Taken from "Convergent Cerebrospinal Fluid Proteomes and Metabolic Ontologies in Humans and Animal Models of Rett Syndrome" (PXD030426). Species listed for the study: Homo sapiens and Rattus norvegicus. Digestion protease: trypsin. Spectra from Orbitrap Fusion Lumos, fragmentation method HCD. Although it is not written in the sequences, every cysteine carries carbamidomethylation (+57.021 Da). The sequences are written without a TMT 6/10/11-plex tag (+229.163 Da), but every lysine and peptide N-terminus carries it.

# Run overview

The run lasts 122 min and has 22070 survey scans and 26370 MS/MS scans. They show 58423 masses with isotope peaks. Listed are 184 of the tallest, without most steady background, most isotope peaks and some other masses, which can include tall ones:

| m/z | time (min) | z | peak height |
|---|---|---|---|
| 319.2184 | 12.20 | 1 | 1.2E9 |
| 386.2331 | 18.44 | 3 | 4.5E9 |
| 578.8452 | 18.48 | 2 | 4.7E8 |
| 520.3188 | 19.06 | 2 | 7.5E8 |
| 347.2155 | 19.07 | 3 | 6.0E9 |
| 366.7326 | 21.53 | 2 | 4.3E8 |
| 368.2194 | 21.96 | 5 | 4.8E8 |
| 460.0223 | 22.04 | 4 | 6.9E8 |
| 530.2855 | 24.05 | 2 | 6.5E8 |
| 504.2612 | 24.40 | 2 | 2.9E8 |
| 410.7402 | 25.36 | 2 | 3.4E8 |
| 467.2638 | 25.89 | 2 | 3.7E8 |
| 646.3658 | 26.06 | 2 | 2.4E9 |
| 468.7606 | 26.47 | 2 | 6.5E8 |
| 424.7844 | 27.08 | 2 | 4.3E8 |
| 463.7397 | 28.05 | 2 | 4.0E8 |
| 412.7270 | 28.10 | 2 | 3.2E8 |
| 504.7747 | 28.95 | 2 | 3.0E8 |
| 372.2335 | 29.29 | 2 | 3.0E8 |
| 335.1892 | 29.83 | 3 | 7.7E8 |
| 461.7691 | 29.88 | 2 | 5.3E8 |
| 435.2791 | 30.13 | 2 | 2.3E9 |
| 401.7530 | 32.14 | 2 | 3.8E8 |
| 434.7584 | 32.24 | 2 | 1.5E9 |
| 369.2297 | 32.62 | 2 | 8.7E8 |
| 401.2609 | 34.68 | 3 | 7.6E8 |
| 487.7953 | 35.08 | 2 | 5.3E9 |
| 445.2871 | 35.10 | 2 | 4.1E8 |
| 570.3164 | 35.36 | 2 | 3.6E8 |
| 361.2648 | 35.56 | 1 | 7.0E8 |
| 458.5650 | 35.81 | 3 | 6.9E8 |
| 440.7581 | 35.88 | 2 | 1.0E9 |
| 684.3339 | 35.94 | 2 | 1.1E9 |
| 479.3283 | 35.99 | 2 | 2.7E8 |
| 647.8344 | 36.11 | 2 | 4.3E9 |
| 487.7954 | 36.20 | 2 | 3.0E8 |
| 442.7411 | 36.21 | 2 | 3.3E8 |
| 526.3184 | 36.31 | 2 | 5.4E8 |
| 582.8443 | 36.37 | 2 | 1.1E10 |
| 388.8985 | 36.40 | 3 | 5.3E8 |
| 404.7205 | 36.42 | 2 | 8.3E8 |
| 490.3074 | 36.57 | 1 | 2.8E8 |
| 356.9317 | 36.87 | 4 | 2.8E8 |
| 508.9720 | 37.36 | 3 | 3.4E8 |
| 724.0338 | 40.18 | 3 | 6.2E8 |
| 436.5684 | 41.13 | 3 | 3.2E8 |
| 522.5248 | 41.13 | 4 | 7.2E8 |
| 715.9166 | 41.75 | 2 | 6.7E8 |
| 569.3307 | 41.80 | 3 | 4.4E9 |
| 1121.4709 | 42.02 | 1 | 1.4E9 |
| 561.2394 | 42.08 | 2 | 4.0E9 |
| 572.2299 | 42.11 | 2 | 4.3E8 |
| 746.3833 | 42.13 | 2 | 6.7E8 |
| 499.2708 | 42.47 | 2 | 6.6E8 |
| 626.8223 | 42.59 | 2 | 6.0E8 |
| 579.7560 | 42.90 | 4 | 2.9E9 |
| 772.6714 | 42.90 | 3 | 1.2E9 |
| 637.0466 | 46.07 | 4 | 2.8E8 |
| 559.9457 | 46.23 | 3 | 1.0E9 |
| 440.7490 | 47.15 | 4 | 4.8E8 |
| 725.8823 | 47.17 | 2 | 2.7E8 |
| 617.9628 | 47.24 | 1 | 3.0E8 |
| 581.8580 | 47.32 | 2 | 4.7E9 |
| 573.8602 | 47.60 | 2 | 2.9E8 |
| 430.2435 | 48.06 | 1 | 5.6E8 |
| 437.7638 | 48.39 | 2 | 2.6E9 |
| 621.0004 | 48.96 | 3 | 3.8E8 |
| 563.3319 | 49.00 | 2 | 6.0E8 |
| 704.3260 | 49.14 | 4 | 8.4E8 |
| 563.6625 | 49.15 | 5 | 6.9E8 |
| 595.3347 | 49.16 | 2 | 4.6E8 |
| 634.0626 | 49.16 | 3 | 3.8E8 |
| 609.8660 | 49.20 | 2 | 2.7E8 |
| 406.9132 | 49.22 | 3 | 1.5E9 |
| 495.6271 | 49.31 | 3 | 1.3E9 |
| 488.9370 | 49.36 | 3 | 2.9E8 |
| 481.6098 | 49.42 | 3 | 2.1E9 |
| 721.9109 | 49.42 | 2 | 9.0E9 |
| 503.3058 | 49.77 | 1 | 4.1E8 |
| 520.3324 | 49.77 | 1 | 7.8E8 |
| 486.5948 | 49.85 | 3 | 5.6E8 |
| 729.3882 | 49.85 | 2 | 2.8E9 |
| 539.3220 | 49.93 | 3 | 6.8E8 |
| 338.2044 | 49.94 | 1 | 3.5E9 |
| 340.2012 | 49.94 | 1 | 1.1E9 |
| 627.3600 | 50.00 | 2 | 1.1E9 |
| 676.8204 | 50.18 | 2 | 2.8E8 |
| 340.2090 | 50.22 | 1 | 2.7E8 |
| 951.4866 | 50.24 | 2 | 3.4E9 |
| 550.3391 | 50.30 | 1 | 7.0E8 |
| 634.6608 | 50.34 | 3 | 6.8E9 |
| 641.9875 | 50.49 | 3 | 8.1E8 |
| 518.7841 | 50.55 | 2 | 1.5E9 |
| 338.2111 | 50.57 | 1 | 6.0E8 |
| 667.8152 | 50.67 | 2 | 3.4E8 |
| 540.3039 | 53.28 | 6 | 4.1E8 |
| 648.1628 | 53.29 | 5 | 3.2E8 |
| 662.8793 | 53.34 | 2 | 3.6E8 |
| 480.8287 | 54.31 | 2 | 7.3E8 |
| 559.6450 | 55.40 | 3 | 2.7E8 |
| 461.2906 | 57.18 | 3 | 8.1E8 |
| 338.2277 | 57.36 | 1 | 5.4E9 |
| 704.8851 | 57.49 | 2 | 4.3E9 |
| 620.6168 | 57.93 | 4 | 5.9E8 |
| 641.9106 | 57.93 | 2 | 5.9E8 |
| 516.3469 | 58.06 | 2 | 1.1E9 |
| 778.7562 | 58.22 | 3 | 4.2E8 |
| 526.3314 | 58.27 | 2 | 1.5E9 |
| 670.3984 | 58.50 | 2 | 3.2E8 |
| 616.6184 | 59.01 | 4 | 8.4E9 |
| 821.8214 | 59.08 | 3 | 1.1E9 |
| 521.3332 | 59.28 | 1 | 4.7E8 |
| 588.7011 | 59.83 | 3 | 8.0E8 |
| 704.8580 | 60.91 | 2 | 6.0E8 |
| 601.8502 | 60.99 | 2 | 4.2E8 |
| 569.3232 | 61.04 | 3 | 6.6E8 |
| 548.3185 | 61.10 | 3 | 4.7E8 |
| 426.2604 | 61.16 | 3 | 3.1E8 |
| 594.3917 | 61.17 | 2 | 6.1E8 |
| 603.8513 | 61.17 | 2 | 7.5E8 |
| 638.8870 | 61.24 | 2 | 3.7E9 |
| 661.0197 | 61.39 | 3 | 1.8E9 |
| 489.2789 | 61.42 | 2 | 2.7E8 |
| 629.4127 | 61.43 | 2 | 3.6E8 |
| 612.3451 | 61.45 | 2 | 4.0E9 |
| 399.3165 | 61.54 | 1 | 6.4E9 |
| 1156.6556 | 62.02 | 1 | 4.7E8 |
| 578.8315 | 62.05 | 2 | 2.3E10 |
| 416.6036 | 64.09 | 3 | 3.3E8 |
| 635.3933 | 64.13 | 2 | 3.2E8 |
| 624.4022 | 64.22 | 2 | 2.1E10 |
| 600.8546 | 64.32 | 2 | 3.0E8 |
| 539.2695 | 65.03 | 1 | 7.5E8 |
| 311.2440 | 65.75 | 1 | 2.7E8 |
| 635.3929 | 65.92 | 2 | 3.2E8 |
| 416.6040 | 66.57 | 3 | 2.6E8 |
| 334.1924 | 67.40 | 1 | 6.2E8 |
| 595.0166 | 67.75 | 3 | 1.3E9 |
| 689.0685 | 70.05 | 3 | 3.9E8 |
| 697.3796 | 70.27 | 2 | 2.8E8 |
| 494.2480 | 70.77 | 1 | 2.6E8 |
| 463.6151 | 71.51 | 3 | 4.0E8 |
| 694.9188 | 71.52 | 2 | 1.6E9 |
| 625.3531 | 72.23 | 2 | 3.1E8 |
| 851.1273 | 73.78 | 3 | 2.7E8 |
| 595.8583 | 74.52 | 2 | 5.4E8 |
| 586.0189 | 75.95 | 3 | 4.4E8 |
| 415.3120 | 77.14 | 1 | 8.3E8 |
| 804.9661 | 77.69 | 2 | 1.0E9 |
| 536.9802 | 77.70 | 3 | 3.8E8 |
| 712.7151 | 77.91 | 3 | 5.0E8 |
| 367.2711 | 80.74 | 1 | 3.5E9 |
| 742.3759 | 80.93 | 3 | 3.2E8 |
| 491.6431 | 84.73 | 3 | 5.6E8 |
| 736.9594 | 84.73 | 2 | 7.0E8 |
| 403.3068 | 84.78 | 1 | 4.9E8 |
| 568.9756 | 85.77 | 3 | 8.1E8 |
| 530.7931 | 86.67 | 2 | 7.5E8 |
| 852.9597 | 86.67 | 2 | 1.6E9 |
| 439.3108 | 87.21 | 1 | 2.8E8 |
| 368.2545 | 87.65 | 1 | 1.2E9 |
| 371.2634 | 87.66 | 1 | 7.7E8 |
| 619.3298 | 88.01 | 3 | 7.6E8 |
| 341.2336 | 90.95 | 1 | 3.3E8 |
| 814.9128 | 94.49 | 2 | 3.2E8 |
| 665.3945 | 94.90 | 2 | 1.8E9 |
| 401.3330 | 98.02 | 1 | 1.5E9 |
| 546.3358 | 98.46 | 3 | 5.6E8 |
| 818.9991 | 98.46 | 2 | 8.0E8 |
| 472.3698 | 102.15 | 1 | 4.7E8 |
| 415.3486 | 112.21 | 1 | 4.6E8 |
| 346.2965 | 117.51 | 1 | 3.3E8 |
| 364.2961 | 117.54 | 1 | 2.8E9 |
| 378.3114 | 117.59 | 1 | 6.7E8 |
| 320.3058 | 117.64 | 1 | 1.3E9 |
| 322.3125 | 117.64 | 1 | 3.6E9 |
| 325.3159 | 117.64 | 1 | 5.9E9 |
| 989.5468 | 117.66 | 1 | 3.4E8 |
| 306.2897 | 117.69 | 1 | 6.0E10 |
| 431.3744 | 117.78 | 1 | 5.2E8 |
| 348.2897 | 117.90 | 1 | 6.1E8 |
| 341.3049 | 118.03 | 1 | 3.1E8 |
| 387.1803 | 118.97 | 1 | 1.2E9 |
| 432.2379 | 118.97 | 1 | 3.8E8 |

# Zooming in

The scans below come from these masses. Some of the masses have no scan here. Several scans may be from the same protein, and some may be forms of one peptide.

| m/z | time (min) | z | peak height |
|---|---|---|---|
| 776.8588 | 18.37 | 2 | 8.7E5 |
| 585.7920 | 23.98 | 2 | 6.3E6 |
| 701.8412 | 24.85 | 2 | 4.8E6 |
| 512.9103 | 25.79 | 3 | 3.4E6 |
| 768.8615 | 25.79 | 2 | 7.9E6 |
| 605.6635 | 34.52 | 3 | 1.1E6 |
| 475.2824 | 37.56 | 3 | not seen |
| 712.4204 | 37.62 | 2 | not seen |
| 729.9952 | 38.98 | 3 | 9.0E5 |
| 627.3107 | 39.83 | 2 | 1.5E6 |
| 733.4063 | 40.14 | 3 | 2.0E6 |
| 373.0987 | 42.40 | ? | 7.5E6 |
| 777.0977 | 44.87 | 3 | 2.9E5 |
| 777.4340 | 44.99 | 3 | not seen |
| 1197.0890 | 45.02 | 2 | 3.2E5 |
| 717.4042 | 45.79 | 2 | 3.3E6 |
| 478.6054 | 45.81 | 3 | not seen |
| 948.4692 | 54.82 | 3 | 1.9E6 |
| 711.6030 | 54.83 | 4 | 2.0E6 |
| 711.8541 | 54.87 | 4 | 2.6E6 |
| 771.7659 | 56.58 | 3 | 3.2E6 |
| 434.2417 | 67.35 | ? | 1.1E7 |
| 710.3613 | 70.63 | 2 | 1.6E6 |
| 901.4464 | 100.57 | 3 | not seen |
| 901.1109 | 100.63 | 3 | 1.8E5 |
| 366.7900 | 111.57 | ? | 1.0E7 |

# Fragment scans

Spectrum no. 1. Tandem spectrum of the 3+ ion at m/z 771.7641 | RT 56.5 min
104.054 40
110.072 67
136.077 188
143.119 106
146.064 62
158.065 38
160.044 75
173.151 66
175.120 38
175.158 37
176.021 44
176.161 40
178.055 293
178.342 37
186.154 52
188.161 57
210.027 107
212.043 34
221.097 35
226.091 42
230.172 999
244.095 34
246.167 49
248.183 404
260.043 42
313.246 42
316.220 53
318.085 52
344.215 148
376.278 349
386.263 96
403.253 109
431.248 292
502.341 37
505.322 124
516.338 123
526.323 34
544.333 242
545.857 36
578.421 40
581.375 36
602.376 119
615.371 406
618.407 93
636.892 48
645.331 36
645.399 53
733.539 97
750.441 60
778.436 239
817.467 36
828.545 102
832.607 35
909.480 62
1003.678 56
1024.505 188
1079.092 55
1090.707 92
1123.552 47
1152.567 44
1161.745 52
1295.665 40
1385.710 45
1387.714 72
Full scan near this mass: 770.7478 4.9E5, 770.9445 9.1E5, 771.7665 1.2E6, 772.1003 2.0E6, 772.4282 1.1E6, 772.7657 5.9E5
Shortlist: {"NSIAYMDQASGNVKK": "99%"}
From: Collagen alpha-1(III) chain (COL3A1, P02461, Homo sapiens)
Identified fragments: imm(M) (104.05); imm(Y) (136.08); intact tag (230.17); int. DQ (244.10); a1 (316.22); b1 (344.22); y1 (376.28); a2 (403.25); b2 (431.25); y5²⁺ (502.34); a3 (516.34); b3-H2O (526.32); b3 (544.33); y6²⁺ (545.86); y7²⁺ (581.38); b4 (615.37); y8-NH3²⁺ (636.89); y8²⁺ (645.40); y2 (733.54); a5 (750.44); b5 (778.44); y3 (832.61); b6 (909.48); y5 (1003.68); b7 (1024.51); y6 (1090.71); b8 (1152.57); y7 (1161.75)

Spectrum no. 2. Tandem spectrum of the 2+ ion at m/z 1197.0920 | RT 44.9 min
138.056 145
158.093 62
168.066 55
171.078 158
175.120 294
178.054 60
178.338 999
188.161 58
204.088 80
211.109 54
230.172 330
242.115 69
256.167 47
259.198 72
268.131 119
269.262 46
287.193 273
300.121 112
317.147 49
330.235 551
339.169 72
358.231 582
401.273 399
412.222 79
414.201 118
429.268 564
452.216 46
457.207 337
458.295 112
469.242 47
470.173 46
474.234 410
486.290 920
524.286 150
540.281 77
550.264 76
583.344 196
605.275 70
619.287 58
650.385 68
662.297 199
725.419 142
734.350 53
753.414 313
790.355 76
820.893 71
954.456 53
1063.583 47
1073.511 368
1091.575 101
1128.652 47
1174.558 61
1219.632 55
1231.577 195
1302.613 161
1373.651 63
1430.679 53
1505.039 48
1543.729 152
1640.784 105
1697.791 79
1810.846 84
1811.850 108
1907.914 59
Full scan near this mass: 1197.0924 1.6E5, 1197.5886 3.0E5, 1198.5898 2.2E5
Shortlist: {"GAAGPP(+15.99)GPP(+15.99)GAAGTP(+15.99)GLQGMP(+15.99)GER": "75%"}
From: Collagen alpha-1(III) chain (COL3A1, P02461, Homo sapiens), if the peptide is right
Identified fragments: y1-NH3 (158.09); int. P(+15.99)G (171.08); y1 (175.12); int. PP(+15.99) (211.11); intact tag (230.17); int. P(+15.99)GA (242.12); a1 (259.20); int. GPP(+15.99) (268.13); b1 (287.19); int. P(+15.99)GE (300.12); a2 (330.24); int. AGPP(+15.99) (339.17); b2 (358.23); a3 (401.27); int. P(+15.99)GLQ (412.22); b3 (429.27); y4-NH3 (457.21); a4 (458.30); int. P(+15.99)GLQG (469.24); y4 (474.23); b4 (486.29); b5 (583.34); y5 (605.28); y6 (662.30); a7 (725.42); b7 (753.41); y7 (790.36); y17²⁺ (820.89); y20²⁺ (954.46); a11 (1063.58); y10 (1073.51); b11 (1091.58); y11 (1174.56); b13 (1219.63); y12 (1231.58); y13 (1302.61); y14 (1373.65); y15 (1430.68); y16 (1543.73); y17 (1640.78); y18 (1697.79); y19 (1810.85); y19+i (1811.85); y20 (1907.91)

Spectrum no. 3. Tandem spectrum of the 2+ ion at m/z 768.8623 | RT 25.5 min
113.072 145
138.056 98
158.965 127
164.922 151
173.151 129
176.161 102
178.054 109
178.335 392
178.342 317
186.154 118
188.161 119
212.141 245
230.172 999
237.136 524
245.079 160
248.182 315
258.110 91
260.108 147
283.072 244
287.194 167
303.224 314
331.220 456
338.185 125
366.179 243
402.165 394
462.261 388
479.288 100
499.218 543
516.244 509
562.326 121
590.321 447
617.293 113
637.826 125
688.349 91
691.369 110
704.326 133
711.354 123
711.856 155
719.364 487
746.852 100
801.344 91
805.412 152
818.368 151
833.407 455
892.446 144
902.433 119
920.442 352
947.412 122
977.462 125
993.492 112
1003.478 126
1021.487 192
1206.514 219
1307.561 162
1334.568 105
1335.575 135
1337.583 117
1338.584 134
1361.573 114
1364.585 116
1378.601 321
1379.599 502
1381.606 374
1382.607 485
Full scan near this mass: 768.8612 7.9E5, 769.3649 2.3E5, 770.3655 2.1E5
Shortlist: {"TMQENSTPRED": "99%"}
From: Complement C1s subcomponent (C1S, P09871, Homo sapiens)
Identified fragments: intact tag (230.17); y2-H2O (245.08); int. QE (258.11); int. MQ (260.11); a1 (303.22); b1 (331.22); y3-NH3 (402.17); b2 (462.26); y4-NH3 (499.22); y4 (516.24); a3 (562.33); b3 (590.32); y5 (617.29); b9²⁺ (637.83); a4 (691.37); y6 (704.33); b4 (719.36); y7-NH3 (801.34); a5 (805.41); y7 (818.37); b5 (833.41); a6 (892.45); b6-H2O (902.43); b6 (920.44); y8 (947.41); a7 (993.49); b7-H2O (1003.48); b7 (1021.49); y10 (1206.51)

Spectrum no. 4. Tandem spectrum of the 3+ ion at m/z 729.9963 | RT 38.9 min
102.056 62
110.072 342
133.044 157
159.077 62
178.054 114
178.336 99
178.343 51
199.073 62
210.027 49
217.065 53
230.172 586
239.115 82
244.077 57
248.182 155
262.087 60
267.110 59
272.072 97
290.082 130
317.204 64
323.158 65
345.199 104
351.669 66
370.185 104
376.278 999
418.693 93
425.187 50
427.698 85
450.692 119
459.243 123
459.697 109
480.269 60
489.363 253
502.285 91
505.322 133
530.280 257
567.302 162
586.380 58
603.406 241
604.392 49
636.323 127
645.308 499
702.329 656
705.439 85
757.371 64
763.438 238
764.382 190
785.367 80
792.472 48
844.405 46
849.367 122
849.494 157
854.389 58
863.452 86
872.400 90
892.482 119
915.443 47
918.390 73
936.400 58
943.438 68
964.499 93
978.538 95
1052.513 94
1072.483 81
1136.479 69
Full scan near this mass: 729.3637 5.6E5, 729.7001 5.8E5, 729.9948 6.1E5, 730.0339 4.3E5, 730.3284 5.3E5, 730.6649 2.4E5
Shortlist: {"DGGADGM(+15.99)SAECECNIK": "99%"}
From: Desmoglein-1 (DSG1, Q02413, Homo sapiens)
Identified fragments: imm(E) (102.06); imm(C(cam)) (133.04); int. SA (159.08); intact tag (230.17); int. EC-CO (262.09); int. EC-H2O (272.07); int. EC (290.08); a1 (317.20); b1 (345.20); y1 (376.28); b3 (459.24); y2 (489.36); a4 (502.29); b4 (530.28); y3-NH3 (586.38); y3 (603.41); b5 (645.31); b6 (702.33); y4 (763.44); b7-CH4SO (785.37); b7 (849.37); b8-CH4SO (872.40); y5 (892.48); b8-H2O (918.39); b8 (936.40); b9-CH4SO (943.44); y6 (1052.51); b10-CH4SO (1072.48); b10 (1136.48)

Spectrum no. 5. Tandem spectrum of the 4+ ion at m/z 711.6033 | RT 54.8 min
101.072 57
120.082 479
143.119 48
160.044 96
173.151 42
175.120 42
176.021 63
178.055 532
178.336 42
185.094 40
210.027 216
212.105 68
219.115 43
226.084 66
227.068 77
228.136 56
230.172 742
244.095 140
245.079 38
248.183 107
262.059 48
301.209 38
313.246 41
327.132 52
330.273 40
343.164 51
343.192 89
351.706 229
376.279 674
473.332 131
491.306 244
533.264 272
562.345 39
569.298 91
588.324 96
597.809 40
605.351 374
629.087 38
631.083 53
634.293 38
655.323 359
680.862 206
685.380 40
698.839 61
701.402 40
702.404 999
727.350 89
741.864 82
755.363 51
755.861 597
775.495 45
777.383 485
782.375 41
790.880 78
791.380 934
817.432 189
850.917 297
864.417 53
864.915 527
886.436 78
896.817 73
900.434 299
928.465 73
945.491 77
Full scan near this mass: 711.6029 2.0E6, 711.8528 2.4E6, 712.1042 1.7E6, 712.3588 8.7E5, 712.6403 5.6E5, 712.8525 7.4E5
Shortlist: {"GMDSCKGDSGGAFAVQDPNDK": "99%"}
From: Complement C1s subcomponent (C1S, P09871, Homo sapiens)
Identified fragments: imm(Q) (101.07); imm(F) (120.08); int. PN (212.11); int. AF (219.12); int. VQ (228.14); intact tag (230.17); int. QD (244.10); int. DPN (327.13); int. VQD (343.16); y4-NH3²⁺ (343.19); y4²⁺ (351.71); y1 (376.28); y2 (491.31); b3 (533.26); b6²⁺ (569.30); y3-NH3 (588.32); b7²⁺ (597.81); y3 (605.35); b8²⁺ (655.32); y4-NH3 (685.38); b9²⁺ (698.84); y4 (702.40); b10²⁺ (727.35); b11²⁺ (755.86); b12-H2O²⁺ (782.38); b12²⁺ (791.38); y5 (817.43); b13²⁺ (864.92); b14²⁺ (900.43); y6-NH3 (928.47); y6 (945.49)

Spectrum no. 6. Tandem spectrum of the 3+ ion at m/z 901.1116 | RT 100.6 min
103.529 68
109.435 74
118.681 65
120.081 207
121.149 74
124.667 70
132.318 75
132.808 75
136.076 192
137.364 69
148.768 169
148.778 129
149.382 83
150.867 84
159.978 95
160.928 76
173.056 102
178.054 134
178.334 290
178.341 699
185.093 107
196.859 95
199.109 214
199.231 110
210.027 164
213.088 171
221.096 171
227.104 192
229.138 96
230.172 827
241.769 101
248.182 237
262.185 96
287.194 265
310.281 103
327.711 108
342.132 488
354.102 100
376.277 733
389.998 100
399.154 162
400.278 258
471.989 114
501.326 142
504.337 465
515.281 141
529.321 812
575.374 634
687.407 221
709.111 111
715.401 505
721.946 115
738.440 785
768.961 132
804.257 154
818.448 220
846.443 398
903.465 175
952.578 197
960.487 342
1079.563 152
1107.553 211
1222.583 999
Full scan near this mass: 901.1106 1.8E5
Shortlist: {"GLEWMGGFDPEDGETIYAQK": "99%"}
From: Immunoglobulin heavy variable 1-24 (IGHV1-24, A0A0C4DH33, Homo sapiens)
Identified fragments: imm(F) (120.08); imm(Y) (136.08); int. DG (173.06); int. DP-CO (185.09); int. PE-CO (199.11); int. DP (213.09); int. PE (227.10); intact tag (230.17); b1 (287.19); int. DPE (342.13); y1 (376.28); int. PEDG (399.15); b2 (400.28); a3 (501.33); y2 (504.34); b3 (529.32); y3 (575.37); a4 (687.41); b4 (715.40); y4 (738.44); a5 (818.45); b5 (846.44); b6 (903.47); y6 (952.58); b7 (960.49); a8 (1079.56); b8 (1107.55); b9 (1222.58)

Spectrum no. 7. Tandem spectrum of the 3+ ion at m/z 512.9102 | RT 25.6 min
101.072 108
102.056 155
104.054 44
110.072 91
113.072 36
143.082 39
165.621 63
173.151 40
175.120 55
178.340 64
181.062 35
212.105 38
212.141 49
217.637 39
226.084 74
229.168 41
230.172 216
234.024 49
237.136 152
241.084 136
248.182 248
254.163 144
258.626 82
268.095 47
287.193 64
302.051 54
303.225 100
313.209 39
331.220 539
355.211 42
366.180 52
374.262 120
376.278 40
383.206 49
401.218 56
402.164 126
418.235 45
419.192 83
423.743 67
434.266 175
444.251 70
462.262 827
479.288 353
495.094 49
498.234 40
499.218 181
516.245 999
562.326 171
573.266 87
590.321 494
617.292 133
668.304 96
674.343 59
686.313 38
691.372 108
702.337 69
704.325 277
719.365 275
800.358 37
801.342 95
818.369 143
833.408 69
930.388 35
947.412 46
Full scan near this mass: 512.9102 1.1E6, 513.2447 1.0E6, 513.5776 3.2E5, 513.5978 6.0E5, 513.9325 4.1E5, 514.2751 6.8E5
The same neutral mass as scan 3, in a different charge state and at about the same time. Recurring here: scan 3's b3, b4, b5, y4, y5, y6, y7 and y8.
Shortlist: {"TMQENSTPRED": "99%"}
From: Complement C1s subcomponent (C1S, P09871, Homo sapiens)
Identified fragments: imm(Q) (101.07); imm(E) (102.06); imm(M) (104.05); intact tag (230.17); int. PR (254.16); y4²⁺ (258.63); a1 (303.23); b1 (331.22); int. TPR (355.21); int. PRE (383.21); y3-NH3 (402.16); y3 (419.19); a2 (434.27); b2-H2O (444.25); b2 (462.26); y4-H2O (498.23); y4-NH3 (499.22); y4 (516.25); a3 (562.33); b3 (590.32); y5 (617.29); y6-H2O (686.31); a4 (691.37); y6 (704.33); b4 (719.37); y7-H2O (800.36); y7-NH3 (801.34); y7 (818.37); b5 (833.41); y8-NH3 (930.39); y8 (947.41)

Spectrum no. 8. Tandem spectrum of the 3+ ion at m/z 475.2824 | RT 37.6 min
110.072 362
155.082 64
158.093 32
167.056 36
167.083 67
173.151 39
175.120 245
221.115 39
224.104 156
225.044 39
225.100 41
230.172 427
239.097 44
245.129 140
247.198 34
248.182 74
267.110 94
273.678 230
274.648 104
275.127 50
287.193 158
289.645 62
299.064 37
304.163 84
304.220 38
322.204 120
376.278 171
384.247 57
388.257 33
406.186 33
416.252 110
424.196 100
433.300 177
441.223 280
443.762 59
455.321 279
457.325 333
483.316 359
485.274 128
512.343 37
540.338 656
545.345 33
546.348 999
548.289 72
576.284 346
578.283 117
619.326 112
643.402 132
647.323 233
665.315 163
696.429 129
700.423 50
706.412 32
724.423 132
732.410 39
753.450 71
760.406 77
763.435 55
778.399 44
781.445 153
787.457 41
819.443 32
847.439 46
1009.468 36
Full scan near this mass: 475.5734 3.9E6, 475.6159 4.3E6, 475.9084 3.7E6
Shortlist: {"GPVGPSGPP(+15.99)GK": "90%"}
From: Collagen alpha-1(III) chain (COL3A1, P02461, Homo sapiens)
Identified fragments: int. GP (155.08); intact tag (230.17); y3²⁺ (273.68); b1 (287.19); y4²⁺ (322.20); y1 (376.28); b2 (384.25); y2 (433.30); a3 (455.32); b3 (483.32); a4 (512.34); b4 (540.34); y3 (546.35); y4 (643.40); a6 (696.43); y5 (700.42); b6-H2O (706.41); b6 (724.42); a7 (753.45); b7-H2O (763.44); b7 (781.45); y6 (787.46)

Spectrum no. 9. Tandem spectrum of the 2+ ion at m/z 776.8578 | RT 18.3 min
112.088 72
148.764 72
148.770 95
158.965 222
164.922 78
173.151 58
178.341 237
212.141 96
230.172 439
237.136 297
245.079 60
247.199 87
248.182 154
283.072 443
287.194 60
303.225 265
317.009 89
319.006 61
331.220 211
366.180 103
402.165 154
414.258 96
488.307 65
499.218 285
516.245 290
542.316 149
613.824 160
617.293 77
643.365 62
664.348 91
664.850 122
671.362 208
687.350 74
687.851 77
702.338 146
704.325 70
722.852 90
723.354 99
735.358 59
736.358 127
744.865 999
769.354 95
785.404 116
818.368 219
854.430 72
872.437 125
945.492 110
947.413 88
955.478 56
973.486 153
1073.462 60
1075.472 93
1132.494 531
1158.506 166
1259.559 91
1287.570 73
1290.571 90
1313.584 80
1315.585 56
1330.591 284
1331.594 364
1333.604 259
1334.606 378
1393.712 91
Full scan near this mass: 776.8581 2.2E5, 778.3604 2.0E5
Relative to scan 3, the neutral mass is about 15.99 Da heavier. The peaks in common include scan 3's b1, y4, y5, y6, y7 and y8. Moved by the same mass: that scan's b4 to 735.36.
Shortlist: {"TM(+15.99)QENSTPRED": "99%"}
From: Complement C1s subcomponent (C1S, P09871, Homo sapiens)
Identified fragments: imm(R-NH3) (112.09); intact tag (230.17); y2-H2O (245.08); a1 (303.23); b1 (331.22); y3-NH3 (402.17); b2-CH4SO (414.26); y4-NH3 (499.22); y4 (516.25); b3-CH4SO (542.32); y5 (617.29); b4-CH4SO (671.36); y6 (704.33); b4 (735.36); prec-CH4SO²⁺ (744.87); b5-CH4SO (785.40); y7 (818.37); b6-CH4SO (872.44); y8 (947.41); b7-CH4SO (973.49); y9 (1075.47); y10-CH4SO (1158.51)

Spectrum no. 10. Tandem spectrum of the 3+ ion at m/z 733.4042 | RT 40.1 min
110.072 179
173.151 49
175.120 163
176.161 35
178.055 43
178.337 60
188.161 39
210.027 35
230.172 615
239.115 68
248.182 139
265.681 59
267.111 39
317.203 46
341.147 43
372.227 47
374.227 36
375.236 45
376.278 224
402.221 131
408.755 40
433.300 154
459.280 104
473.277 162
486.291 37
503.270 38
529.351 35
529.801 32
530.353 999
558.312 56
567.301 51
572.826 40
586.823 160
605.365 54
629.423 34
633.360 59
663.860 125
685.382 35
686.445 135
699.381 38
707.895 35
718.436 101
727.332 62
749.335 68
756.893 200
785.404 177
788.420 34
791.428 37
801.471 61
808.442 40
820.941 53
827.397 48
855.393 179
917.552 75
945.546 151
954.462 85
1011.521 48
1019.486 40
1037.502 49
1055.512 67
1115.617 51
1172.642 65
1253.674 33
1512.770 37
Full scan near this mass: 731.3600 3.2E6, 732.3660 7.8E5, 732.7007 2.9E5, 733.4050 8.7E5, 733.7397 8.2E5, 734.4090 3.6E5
Shortlist: {"GDKGEP(+15.99)GGPGADGVPGK": "90%"}
From: Collagen alpha-1(III) chain (COL3A1, P02461, Homo sapiens)
Identified fragments: intact tag (230.17); y3²⁺ (265.68); int. PGAD (341.15); a2 (374.23); y1 (376.28); b2 (402.22); b4²⁺ (408.76); y2 (433.30); b5²⁺ (473.28); b6²⁺ (529.80); y3 (530.35); b7²⁺ (558.31); b8²⁺ (586.82); y4 (629.42); b10²⁺ (663.86); y5 (686.45); b11²⁺ (699.38); b12²⁺ (756.89); b13²⁺ (785.40); y6 (801.47); a5 (917.55); b5 (945.55); b7 (1115.62); b8 (1172.64); y12 (1253.67); b12 (1512.77)

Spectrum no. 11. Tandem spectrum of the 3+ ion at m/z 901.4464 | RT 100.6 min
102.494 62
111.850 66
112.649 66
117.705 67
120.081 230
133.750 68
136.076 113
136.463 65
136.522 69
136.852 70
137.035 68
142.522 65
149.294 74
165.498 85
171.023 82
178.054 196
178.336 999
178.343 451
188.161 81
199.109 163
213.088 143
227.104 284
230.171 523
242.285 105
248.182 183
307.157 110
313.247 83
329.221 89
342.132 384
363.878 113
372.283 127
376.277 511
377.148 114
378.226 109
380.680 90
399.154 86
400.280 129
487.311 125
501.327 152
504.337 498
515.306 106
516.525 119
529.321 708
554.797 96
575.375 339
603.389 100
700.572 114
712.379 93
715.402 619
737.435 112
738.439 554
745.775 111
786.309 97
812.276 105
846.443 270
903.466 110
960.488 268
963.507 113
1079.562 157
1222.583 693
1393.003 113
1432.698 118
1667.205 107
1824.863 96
Shortlist: {"GLEWMGGFDPEDGETIYAQK selected as M+1": "99%"}
From: Immunoglobulin heavy variable 1-24 (IGHV1-24, A0A0C4DH33, Homo sapiens)
Identified fragments: imm(F) (120.08); imm(Y) (136.08); int. PE-CO (199.11); int. DP (213.09); int. PE (227.10); intact tag (230.17); int. DPE (342.13); a2 (372.28); y1 (376.28); int. GGFD (377.15); int. PEDG (399.15); b2 (400.28); y2-NH3 (487.31); a3 (501.33); y2 (504.34); b3 (529.32); y3 (575.38); b4 (715.40); y4 (738.44); b5 (846.44); b6 (903.47); b7 (960.49); b9 (1222.58)

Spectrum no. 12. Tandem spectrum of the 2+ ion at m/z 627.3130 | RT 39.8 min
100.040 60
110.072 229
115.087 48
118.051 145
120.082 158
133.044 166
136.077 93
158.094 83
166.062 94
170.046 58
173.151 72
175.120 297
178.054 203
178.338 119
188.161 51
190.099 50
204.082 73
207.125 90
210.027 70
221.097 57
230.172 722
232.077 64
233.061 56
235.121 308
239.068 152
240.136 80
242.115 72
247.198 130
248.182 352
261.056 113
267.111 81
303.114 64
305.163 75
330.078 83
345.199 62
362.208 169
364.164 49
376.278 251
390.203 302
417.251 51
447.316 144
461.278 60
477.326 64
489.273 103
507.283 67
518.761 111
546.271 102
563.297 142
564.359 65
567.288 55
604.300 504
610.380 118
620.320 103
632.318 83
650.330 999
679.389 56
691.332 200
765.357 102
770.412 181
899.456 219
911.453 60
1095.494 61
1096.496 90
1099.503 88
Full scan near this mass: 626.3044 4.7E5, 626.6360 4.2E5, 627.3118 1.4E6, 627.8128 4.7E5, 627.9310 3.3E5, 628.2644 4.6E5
Shortlist: {"CVN(+0.98)SPGSFR": "99%"}
From: Fibulin-1 (FBLN1, P23142, Homo sapiens)
Identified fragments: imm(F) (120.08); imm(C(cam)) (133.04); y1-NH3 (158.09); y1 (175.12); intact tag (230.17); int. SPG (242.12); y2-NH3 (305.16); a1 (362.21); b1 (390.20); a2 (461.28); b2 (489.27); y5-NH3 (546.27); y5 (563.30); b3 (604.30); y6-H2O (632.32); y6 (650.33); b4 (691.33); y7 (765.36)

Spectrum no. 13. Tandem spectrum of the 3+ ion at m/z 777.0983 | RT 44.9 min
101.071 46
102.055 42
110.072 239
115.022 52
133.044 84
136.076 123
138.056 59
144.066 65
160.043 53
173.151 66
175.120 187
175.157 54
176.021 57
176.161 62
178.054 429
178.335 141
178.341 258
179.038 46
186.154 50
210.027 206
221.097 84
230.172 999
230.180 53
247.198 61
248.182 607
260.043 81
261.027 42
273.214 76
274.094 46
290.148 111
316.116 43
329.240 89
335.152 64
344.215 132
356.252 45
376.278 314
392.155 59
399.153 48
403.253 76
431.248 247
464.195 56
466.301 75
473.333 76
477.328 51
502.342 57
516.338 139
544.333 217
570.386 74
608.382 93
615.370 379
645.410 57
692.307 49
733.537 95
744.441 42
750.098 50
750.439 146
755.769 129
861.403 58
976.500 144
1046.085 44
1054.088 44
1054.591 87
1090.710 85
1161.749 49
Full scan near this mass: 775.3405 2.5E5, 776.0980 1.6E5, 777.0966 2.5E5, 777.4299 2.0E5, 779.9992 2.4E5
Against scan 1, the neutral mass is about 16.00 Da heavier. Recurring here: scan 1's b3, b4, y1, y2, y5²⁺, y6, y7 and y8²⁺.
Shortlist: {"NSIAYM(+15.99)DQASGNVKK": "99%"}
From: Collagen alpha-1(III) chain (COL3A1, P02461, Homo sapiens)
Identified fragments: imm(Q) (101.07); imm(Y) (136.08); intact tag (230.17); b1 (344.22); y1 (376.28); a2 (403.25); b2 (431.25); y5²⁺ (502.34); a3 (516.34); b3 (544.33); b4 (615.37); y8²⁺ (645.41); y2 (733.54); prec-CH4SO³⁺ (755.77); b7-CH4SO (976.50); y6 (1090.71); y7 (1161.75)

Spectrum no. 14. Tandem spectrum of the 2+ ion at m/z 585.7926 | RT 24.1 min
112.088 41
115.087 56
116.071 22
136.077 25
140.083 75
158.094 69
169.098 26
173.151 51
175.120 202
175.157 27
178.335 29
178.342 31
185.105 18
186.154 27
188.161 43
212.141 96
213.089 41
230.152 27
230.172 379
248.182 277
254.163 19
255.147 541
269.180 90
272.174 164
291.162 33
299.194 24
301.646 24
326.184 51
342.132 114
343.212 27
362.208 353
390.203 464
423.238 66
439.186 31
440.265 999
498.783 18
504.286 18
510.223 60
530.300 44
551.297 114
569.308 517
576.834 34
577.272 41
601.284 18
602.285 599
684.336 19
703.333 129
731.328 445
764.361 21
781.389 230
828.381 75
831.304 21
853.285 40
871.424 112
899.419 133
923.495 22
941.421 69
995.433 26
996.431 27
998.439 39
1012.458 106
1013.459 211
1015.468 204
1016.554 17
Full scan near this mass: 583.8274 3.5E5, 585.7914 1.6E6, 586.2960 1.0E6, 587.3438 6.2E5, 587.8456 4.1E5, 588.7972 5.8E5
Shortlist: {"CPDEPAPR": "99%"}
From: CCN family member 2 (CCN2, P29279, Homo sapiens)
Identified fragments: imm(R-NH3) (112.09); y1-NH3 (158.09); int. PA (169.10); y1 (175.12); int. PD (213.09); intact tag (230.17); y2-H2O (254.16); y2-NH3 (255.15); y2 (272.17); y3-NH3 (326.18); int. PDE (342.13); y3 (343.21); a1 (362.21); b1 (390.20); y4-NH3 (423.24); int. PDEP (439.19); y4 (440.27); int. PDEPA (510.22); y5-H2O (551.30); y5 (569.31); b3 (602.29); y6 (684.34); a4 (703.33); b4 (731.33); y7-NH3 (764.36); y7 (781.39); b5 (828.38); a6 (871.42); b6 (899.42)

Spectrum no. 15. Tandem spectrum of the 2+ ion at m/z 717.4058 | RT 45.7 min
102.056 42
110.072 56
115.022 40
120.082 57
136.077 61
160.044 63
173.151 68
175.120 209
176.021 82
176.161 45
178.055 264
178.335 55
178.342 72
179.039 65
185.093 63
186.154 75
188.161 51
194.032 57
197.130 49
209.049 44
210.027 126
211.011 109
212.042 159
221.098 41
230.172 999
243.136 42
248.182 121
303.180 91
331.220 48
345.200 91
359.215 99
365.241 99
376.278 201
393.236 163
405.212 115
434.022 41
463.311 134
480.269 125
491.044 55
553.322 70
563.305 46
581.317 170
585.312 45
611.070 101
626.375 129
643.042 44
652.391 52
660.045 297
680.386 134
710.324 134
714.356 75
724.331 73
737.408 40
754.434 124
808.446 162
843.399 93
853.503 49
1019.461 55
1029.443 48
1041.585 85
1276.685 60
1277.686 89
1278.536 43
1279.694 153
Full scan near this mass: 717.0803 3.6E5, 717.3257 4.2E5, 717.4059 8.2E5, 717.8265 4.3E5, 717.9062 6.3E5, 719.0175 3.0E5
Shortlist: {"YSTVQYSK": "99%"}
From: Desmoglein-1 (DSG1, Q02413, Homo sapiens)
Identified fragments: imm(Y) (136.08); intact tag (230.17); a1 (365.24); y1 (376.28); b1 (393.24); y2 (463.31); b2 (480.27); a3 (553.32); b3-H2O (563.31); b3 (581.32); y3 (626.38); a4 (652.39); b4 (680.39); y4-NH3 (737.41); y4 (754.43); b5 (808.45); y5 (853.50); y7 (1041.59)

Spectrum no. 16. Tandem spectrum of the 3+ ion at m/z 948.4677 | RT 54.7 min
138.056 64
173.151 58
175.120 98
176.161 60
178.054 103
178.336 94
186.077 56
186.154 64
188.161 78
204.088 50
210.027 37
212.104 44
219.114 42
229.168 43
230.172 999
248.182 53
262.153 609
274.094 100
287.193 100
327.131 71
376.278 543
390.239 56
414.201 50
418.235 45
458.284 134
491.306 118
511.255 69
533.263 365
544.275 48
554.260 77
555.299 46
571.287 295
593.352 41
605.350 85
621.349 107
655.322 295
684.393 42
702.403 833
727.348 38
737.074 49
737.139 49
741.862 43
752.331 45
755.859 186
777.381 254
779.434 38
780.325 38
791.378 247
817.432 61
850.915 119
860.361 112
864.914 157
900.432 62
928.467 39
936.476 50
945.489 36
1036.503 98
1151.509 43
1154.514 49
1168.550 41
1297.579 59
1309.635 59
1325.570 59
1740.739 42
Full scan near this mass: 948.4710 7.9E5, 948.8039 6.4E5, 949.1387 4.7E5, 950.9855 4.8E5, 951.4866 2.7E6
Same neutral mass as scan 5, at another charge and at about the same time. The peaks in common include that scan's b13²⁺, b14²⁺, y1, y2, y3, y4, y5 and y6.
Shortlist: {"GMDSCKGDSGGAFAVQDPNDK": "99%"}
From: Complement C1s subcomponent (C1S, P09871, Homo sapiens)
Identified fragments: int. PN (212.10); int. AF (219.11); intact tag (230.17); b1 (287.19); int. DPN (327.13); y1 (376.28); a2 (390.24); int. AVQD (414.20); b2 (418.24); y2 (491.31); b3 (533.26); y3 (605.35); b8²⁺ (655.32); y4-H2O (684.39); y4 (702.40); b10²⁺ (727.35); a5 (752.33); b11²⁺ (755.86); b5 (780.33); b12²⁺ (791.38); y5 (817.43); b13²⁺ (864.91); b14²⁺ (900.43); y6-NH3 (928.47); y6 (945.49); b19-NH3²⁺ (1168.55); b8 (1309.64)

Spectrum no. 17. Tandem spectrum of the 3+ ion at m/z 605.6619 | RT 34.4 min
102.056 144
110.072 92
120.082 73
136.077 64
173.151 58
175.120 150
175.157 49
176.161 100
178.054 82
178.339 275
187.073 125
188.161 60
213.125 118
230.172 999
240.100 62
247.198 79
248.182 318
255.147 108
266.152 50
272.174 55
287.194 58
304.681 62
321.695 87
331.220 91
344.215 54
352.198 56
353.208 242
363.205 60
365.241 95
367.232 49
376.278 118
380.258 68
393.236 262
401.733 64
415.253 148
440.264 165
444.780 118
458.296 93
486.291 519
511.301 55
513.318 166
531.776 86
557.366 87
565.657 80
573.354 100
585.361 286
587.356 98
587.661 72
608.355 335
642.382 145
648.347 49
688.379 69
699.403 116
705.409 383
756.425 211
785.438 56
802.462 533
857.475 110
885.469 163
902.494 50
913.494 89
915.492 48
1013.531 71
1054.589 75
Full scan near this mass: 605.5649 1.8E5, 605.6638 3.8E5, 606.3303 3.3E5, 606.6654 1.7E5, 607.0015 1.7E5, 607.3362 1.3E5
Shortlist: {"GGAAVGGGEQPPPAPAPR": "99%"}
From: Xylosyltransferase 1 (XYLT1, Q86Y38, Homo sapiens)
Identified fragments: imm(E) (102.06); y1 (175.12); int. GE (187.07); intact tag (230.17); y2-NH3 (255.15); int. PPA (266.15); y2 (272.17); b1 (287.19); y6²⁺ (304.68); b2 (344.22); y7²⁺ (353.21); int. PPPA (363.21); y8²⁺ (401.73); b3 (415.25); y4 (440.26); a4 (458.30); b4 (486.29); y5 (511.30); a5 (557.37); b5 (585.36); y6 (608.36); b6 (642.38); y7-NH3 (688.38); b7 (699.40); y7 (705.41); b8 (756.43); y8-NH3 (785.44); y8 (802.46); a9 (857.48); b9 (885.47); y9-NH3 (913.49); b10 (1013.53)

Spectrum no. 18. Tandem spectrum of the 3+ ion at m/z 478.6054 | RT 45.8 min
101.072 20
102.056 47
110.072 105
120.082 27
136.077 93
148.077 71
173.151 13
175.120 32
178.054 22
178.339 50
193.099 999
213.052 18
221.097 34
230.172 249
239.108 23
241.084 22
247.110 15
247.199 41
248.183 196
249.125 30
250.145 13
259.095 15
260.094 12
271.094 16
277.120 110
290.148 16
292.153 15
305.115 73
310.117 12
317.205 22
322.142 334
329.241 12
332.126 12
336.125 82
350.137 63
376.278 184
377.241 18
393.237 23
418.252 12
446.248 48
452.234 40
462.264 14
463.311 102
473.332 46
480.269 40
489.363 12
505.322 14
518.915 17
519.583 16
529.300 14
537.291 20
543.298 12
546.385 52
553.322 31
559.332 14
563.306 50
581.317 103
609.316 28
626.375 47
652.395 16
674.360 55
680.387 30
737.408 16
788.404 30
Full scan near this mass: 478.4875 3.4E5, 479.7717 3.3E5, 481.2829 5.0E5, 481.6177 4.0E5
The same neutral mass as scan 15, in a different charge state and at about the same time. Recurring here: scan 15's b1, b2, b3, b4, y1, y2 and y3.
Shortlist: {"YSTVQYSK": "99%"}
From: Desmoglein-1 (DSG1, Q02413, Homo sapiens)
Identified fragments: imm(Q) (101.07); imm(Y) (136.08); intact tag (230.17); y1 (376.28); b1 (393.24); y5-H2O²⁺ (418.25); y2 (463.31); b2 (480.27); a3 (553.32); b3-H2O (563.31); b3 (581.32); y3 (626.38); a4 (652.40); b4 (680.39); y4-NH3 (737.41)

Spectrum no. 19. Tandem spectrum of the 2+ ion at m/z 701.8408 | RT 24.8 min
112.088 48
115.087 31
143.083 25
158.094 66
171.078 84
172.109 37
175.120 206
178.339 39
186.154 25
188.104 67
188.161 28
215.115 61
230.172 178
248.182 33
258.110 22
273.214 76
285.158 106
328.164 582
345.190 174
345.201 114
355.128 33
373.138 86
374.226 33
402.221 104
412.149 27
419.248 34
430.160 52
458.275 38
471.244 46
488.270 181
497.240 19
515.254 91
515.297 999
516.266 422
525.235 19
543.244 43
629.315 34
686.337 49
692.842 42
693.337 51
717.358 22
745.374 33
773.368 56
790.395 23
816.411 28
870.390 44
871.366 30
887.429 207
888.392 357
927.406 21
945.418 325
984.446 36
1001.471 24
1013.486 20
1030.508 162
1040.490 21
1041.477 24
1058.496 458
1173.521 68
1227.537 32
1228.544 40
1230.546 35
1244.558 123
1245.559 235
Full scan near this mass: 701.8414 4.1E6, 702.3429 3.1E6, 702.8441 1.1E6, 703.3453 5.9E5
Shortlist: {"DGNP(+15.99)GSDGLP(+15.99)GR": "75%"}
From: Collagen alpha-1(III) chain (COL3A1, P02461, Homo sapiens), if the peptide is right
Identified fragments: imm(R-NH3) (112.09); int. P(+15.99)G-CO (143.08); y1-NH3 (158.09); int. P(+15.99)G (171.08); y1 (175.12); y2-NH3 (215.12); intact tag (230.17); int. P(+15.99)GS (258.11); y3-NH3 (328.16); y3 (345.19); b1 (345.20); int. P(+15.99)GSD (373.14); a2 (374.23); b2 (402.22); int. P(+15.99)GSDG (430.16); y4 (458.28); a3 (488.27); y5 (515.30); b3 (516.27); int. P(+15.99)GSDGL (543.24); b4 (629.32); b5 (686.34); prec-H2O²⁺ (692.84); prec-NH3²⁺ (693.34); y7 (717.36); a6 (745.37); b6 (773.37); b7-H2O (870.39); b7-NH3 (871.37); y9 (887.43); b7 (888.39); b8-H2O (927.41); b8 (945.42); y10-NH3 (984.45); y10 (1001.47); a9 (1030.51); b9-H2O (1040.49); b9-NH3 (1041.48); b9 (1058.50)

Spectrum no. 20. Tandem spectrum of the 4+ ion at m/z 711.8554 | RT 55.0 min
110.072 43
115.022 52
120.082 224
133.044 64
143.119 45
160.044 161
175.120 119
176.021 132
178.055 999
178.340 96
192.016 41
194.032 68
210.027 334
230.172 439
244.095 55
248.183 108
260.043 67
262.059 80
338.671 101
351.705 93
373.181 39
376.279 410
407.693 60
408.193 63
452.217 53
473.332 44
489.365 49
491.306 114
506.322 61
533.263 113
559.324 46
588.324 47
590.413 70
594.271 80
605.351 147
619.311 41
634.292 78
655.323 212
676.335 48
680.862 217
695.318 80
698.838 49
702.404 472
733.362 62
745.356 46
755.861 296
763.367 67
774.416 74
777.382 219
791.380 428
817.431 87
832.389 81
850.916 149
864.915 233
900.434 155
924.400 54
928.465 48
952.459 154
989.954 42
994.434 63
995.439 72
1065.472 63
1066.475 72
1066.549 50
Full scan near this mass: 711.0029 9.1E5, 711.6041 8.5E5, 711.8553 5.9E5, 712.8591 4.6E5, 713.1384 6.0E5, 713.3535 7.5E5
Shortlist: {"GMDSCKGDSGGAFAVQDPNDK selected as M+1": "99%"}
From: Complement C1s subcomponent (C1S, P09871, Homo sapiens)
Identified fragments: imm(F) (120.08); imm(C(cam)) (133.04); intact tag (230.17); y4²⁺ (351.71); y1 (376.28); y2 (491.31); b3 (533.26); y3-NH3 (588.32); y3 (605.35); b8²⁺ (655.32); b9²⁺ (698.84); y4 (702.40); b11²⁺ (755.86); b12²⁺ (791.38); y5 (817.43); b13²⁺ (864.92); b14²⁺ (900.43); y6-NH3 (928.47)

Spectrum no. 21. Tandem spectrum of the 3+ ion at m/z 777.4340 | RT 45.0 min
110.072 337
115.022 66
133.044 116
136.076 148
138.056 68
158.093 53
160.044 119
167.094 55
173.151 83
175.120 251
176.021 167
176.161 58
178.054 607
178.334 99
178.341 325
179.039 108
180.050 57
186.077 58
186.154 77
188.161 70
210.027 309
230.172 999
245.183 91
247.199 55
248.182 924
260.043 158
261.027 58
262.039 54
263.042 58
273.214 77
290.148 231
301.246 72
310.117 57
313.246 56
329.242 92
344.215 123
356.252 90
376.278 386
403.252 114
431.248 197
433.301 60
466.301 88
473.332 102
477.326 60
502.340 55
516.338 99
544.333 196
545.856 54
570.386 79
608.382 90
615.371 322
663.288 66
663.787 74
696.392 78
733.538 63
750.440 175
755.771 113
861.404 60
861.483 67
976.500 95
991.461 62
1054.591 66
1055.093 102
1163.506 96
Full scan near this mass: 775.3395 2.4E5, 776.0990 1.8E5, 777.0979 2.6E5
Shortlist: {"NSIAYM(+15.99)DQASGNVKK selected as M+1": "99%"}
From: Collagen alpha-1(III) chain (COL3A1, P02461, Homo sapiens)
Identified fragments: imm(Y) (136.08); intact tag (230.17); b1 (344.22); y1 (376.28); a2 (403.25); b2 (431.25); y5²⁺ (502.34); a3 (516.34); b3 (544.33); y6²⁺ (545.86); b4 (615.37); y2 (733.54); prec-CH4SO³⁺ (755.77); b7-CH4SO (976.50)

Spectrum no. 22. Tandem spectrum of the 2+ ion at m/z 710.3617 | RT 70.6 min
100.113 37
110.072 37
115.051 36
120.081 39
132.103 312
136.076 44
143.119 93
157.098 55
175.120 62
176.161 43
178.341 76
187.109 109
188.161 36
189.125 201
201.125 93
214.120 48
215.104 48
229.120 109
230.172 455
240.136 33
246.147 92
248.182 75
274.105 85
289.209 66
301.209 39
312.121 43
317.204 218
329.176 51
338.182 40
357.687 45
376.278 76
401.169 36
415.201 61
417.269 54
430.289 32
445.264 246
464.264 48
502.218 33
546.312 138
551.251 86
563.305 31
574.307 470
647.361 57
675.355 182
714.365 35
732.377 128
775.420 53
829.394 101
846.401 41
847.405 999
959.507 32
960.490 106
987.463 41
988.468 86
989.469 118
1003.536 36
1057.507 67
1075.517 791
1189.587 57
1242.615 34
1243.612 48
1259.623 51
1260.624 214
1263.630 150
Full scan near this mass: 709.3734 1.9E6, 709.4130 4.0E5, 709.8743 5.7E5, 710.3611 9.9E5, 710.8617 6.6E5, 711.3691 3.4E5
Shortlist: {"SQETGDLDVGGL": "99%"}
From: Fibulin-1 (FBLN1, P23142, Homo sapiens)
Identified fragments: int. GG (115.05); y1 (132.10); int. VG (157.10); int. DV-CO (187.11); y2 (189.13); int. DL-CO (201.13); int. VGG (214.12); int. DV (215.10); int. DL (229.12); intact tag (230.17); y3 (246.15); int. TGD (274.11); a1 (289.21); b1 (317.20); int. GDLD (401.17); a2 (417.27); b2 (445.26); a3 (546.31); b3 (574.31); a4 (647.36); b4 (675.36); b5-H2O (714.37); b5 (732.38); b6-H2O (829.39); b6 (847.41); b7 (960.49); b8-H2O (1057.51); b8 (1075.52)

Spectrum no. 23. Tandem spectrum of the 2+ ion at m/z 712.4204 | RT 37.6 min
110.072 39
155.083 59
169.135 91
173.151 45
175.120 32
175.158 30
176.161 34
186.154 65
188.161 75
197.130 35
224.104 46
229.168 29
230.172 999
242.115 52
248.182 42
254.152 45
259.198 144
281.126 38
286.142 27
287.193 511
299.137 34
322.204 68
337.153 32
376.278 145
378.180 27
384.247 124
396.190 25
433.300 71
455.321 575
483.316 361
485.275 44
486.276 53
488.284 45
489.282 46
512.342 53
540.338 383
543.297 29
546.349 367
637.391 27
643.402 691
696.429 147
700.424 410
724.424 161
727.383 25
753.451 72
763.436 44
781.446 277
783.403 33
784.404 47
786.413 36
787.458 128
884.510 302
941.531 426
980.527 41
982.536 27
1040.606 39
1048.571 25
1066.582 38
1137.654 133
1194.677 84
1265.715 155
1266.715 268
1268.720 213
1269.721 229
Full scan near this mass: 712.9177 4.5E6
The same neutral mass as scan 8, in a different charge state and at about the same time. The peaks in common include that scan's b6, b7, y1, y2, y3, y4, y5 and y6.
Shortlist: {"GPVGPSGPP(+15.99)GK": "90%"}
From: Collagen alpha-1(III) chain (COL3A1, P02461, Homo sapiens)
Identified fragments: int. GP (155.08); int. PV-CO (169.14); int. PV (197.13); int. GPS-H2O (224.10); intact tag (230.17); int. GPS (242.12); int. PVG (254.15); a1 (259.20); b1 (287.19); int. GPSG (299.14); y1 (376.28); b2 (384.25); y2 (433.30); a3 (455.32); b3 (483.32); a4 (512.34); b4 (540.34); y3 (546.35); b5 (637.39); y4 (643.40); a6 (696.43); y5 (700.42); b6 (724.42); a7 (753.45); b7-H2O (763.44); b7 (781.45); y6 (787.46); y7 (884.51); y8 (941.53); y9 (1040.61); b10 (1048.57); y10 (1137.65)

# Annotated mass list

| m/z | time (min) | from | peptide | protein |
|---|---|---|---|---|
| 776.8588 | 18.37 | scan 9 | TM(+15.99)QENSTPRED | C1S |
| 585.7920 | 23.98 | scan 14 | CPDEPAPR | CCN2 |
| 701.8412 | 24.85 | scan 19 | DGNP(+15.99)GSDGLP(+15.99)GR (uncertain) | COL3A1, if the peptide is right |
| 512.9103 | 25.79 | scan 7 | TMQENSTPRED | C1S |
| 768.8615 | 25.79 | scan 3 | TMQENSTPRED | C1S |
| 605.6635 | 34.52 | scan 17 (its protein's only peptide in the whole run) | GGAAVGGGEQPPPAPAPR | XYLT1 (rests on one peptide) |
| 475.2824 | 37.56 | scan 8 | GPVGPSGPP(+15.99)GK | COL3A1 |
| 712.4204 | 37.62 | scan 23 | GPVGPSGPP(+15.99)GK | COL3A1 |
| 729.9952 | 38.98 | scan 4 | DGGADGM(+15.99)SAECECNIK | DSG1 |
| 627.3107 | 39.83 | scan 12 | CVN(+0.98)SPGSFR | FBLN1 |
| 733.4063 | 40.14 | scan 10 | GDKGEP(+15.99)GGPGADGVPGK | COL3A1 |
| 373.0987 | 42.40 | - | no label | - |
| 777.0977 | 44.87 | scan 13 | NSIAYM(+15.99)DQASGNVKK | COL3A1 |
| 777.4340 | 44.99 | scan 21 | NSIAYM(+15.99)DQASGNVKK selected as M+1 | COL3A1 |
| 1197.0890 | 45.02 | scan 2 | GAAGPP(+15.99)GPP(+15.99)GAAGTP(+15.99)GLQGMP(+15.99)GER (uncertain) | COL3A1, if the peptide is right |
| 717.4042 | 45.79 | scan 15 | YSTVQYSK | DSG1 |
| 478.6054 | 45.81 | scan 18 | YSTVQYSK | DSG1 |
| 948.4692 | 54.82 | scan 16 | GMDSCKGDSGGAFAVQDPNDK | C1S |
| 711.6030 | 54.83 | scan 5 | GMDSCKGDSGGAFAVQDPNDK | C1S |
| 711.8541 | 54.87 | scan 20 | GMDSCKGDSGGAFAVQDPNDK selected as M+1 | C1S |
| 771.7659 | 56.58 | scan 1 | NSIAYMDQASGNVKK | COL3A1 |
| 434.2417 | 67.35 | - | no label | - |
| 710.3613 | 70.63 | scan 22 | SQETGDLDVGGL | FBLN1 |
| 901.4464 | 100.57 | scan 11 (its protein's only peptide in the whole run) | GLEWMGGFDPEDGETIYAQK selected as M+1 | IGHV1-24 (rests on one peptide) |
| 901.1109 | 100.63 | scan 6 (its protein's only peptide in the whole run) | GLEWMGGFDPEDGETIYAQK | IGHV1-24 (rests on one peptide) |
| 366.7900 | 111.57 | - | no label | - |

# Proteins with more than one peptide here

- Scans 1, 8, 10, 13, 21 and 23: 3 peptides of Collagen alpha-1(III) chain (COL3A1, P02461, Homo sapiens). These scans cover residues 741-757, 1140-1150 and 1374-1388 of its 1466 residues. Scans 2 and 19 may belong here too.
- Scans 3, 5, 7, 9, 16 and 20: 2 peptides of Complement C1s subcomponent (C1S, P09871, Homo sapiens). These scans cover residues 624-644 and 678-688 of its 688 residues.
- Scans 4, 15 and 18: 2 peptides of Desmoglein-1 (DSG1, Q02413, Homo sapiens). These scans cover residues 243-258 and 1042-1049 of its 1049 residues.
- Scans 12 and 22: 2 peptides of Fibulin-1 (FBLN1, P23142, Homo sapiens). These scans cover residues 147-158 and 373-381 of its 703 residues.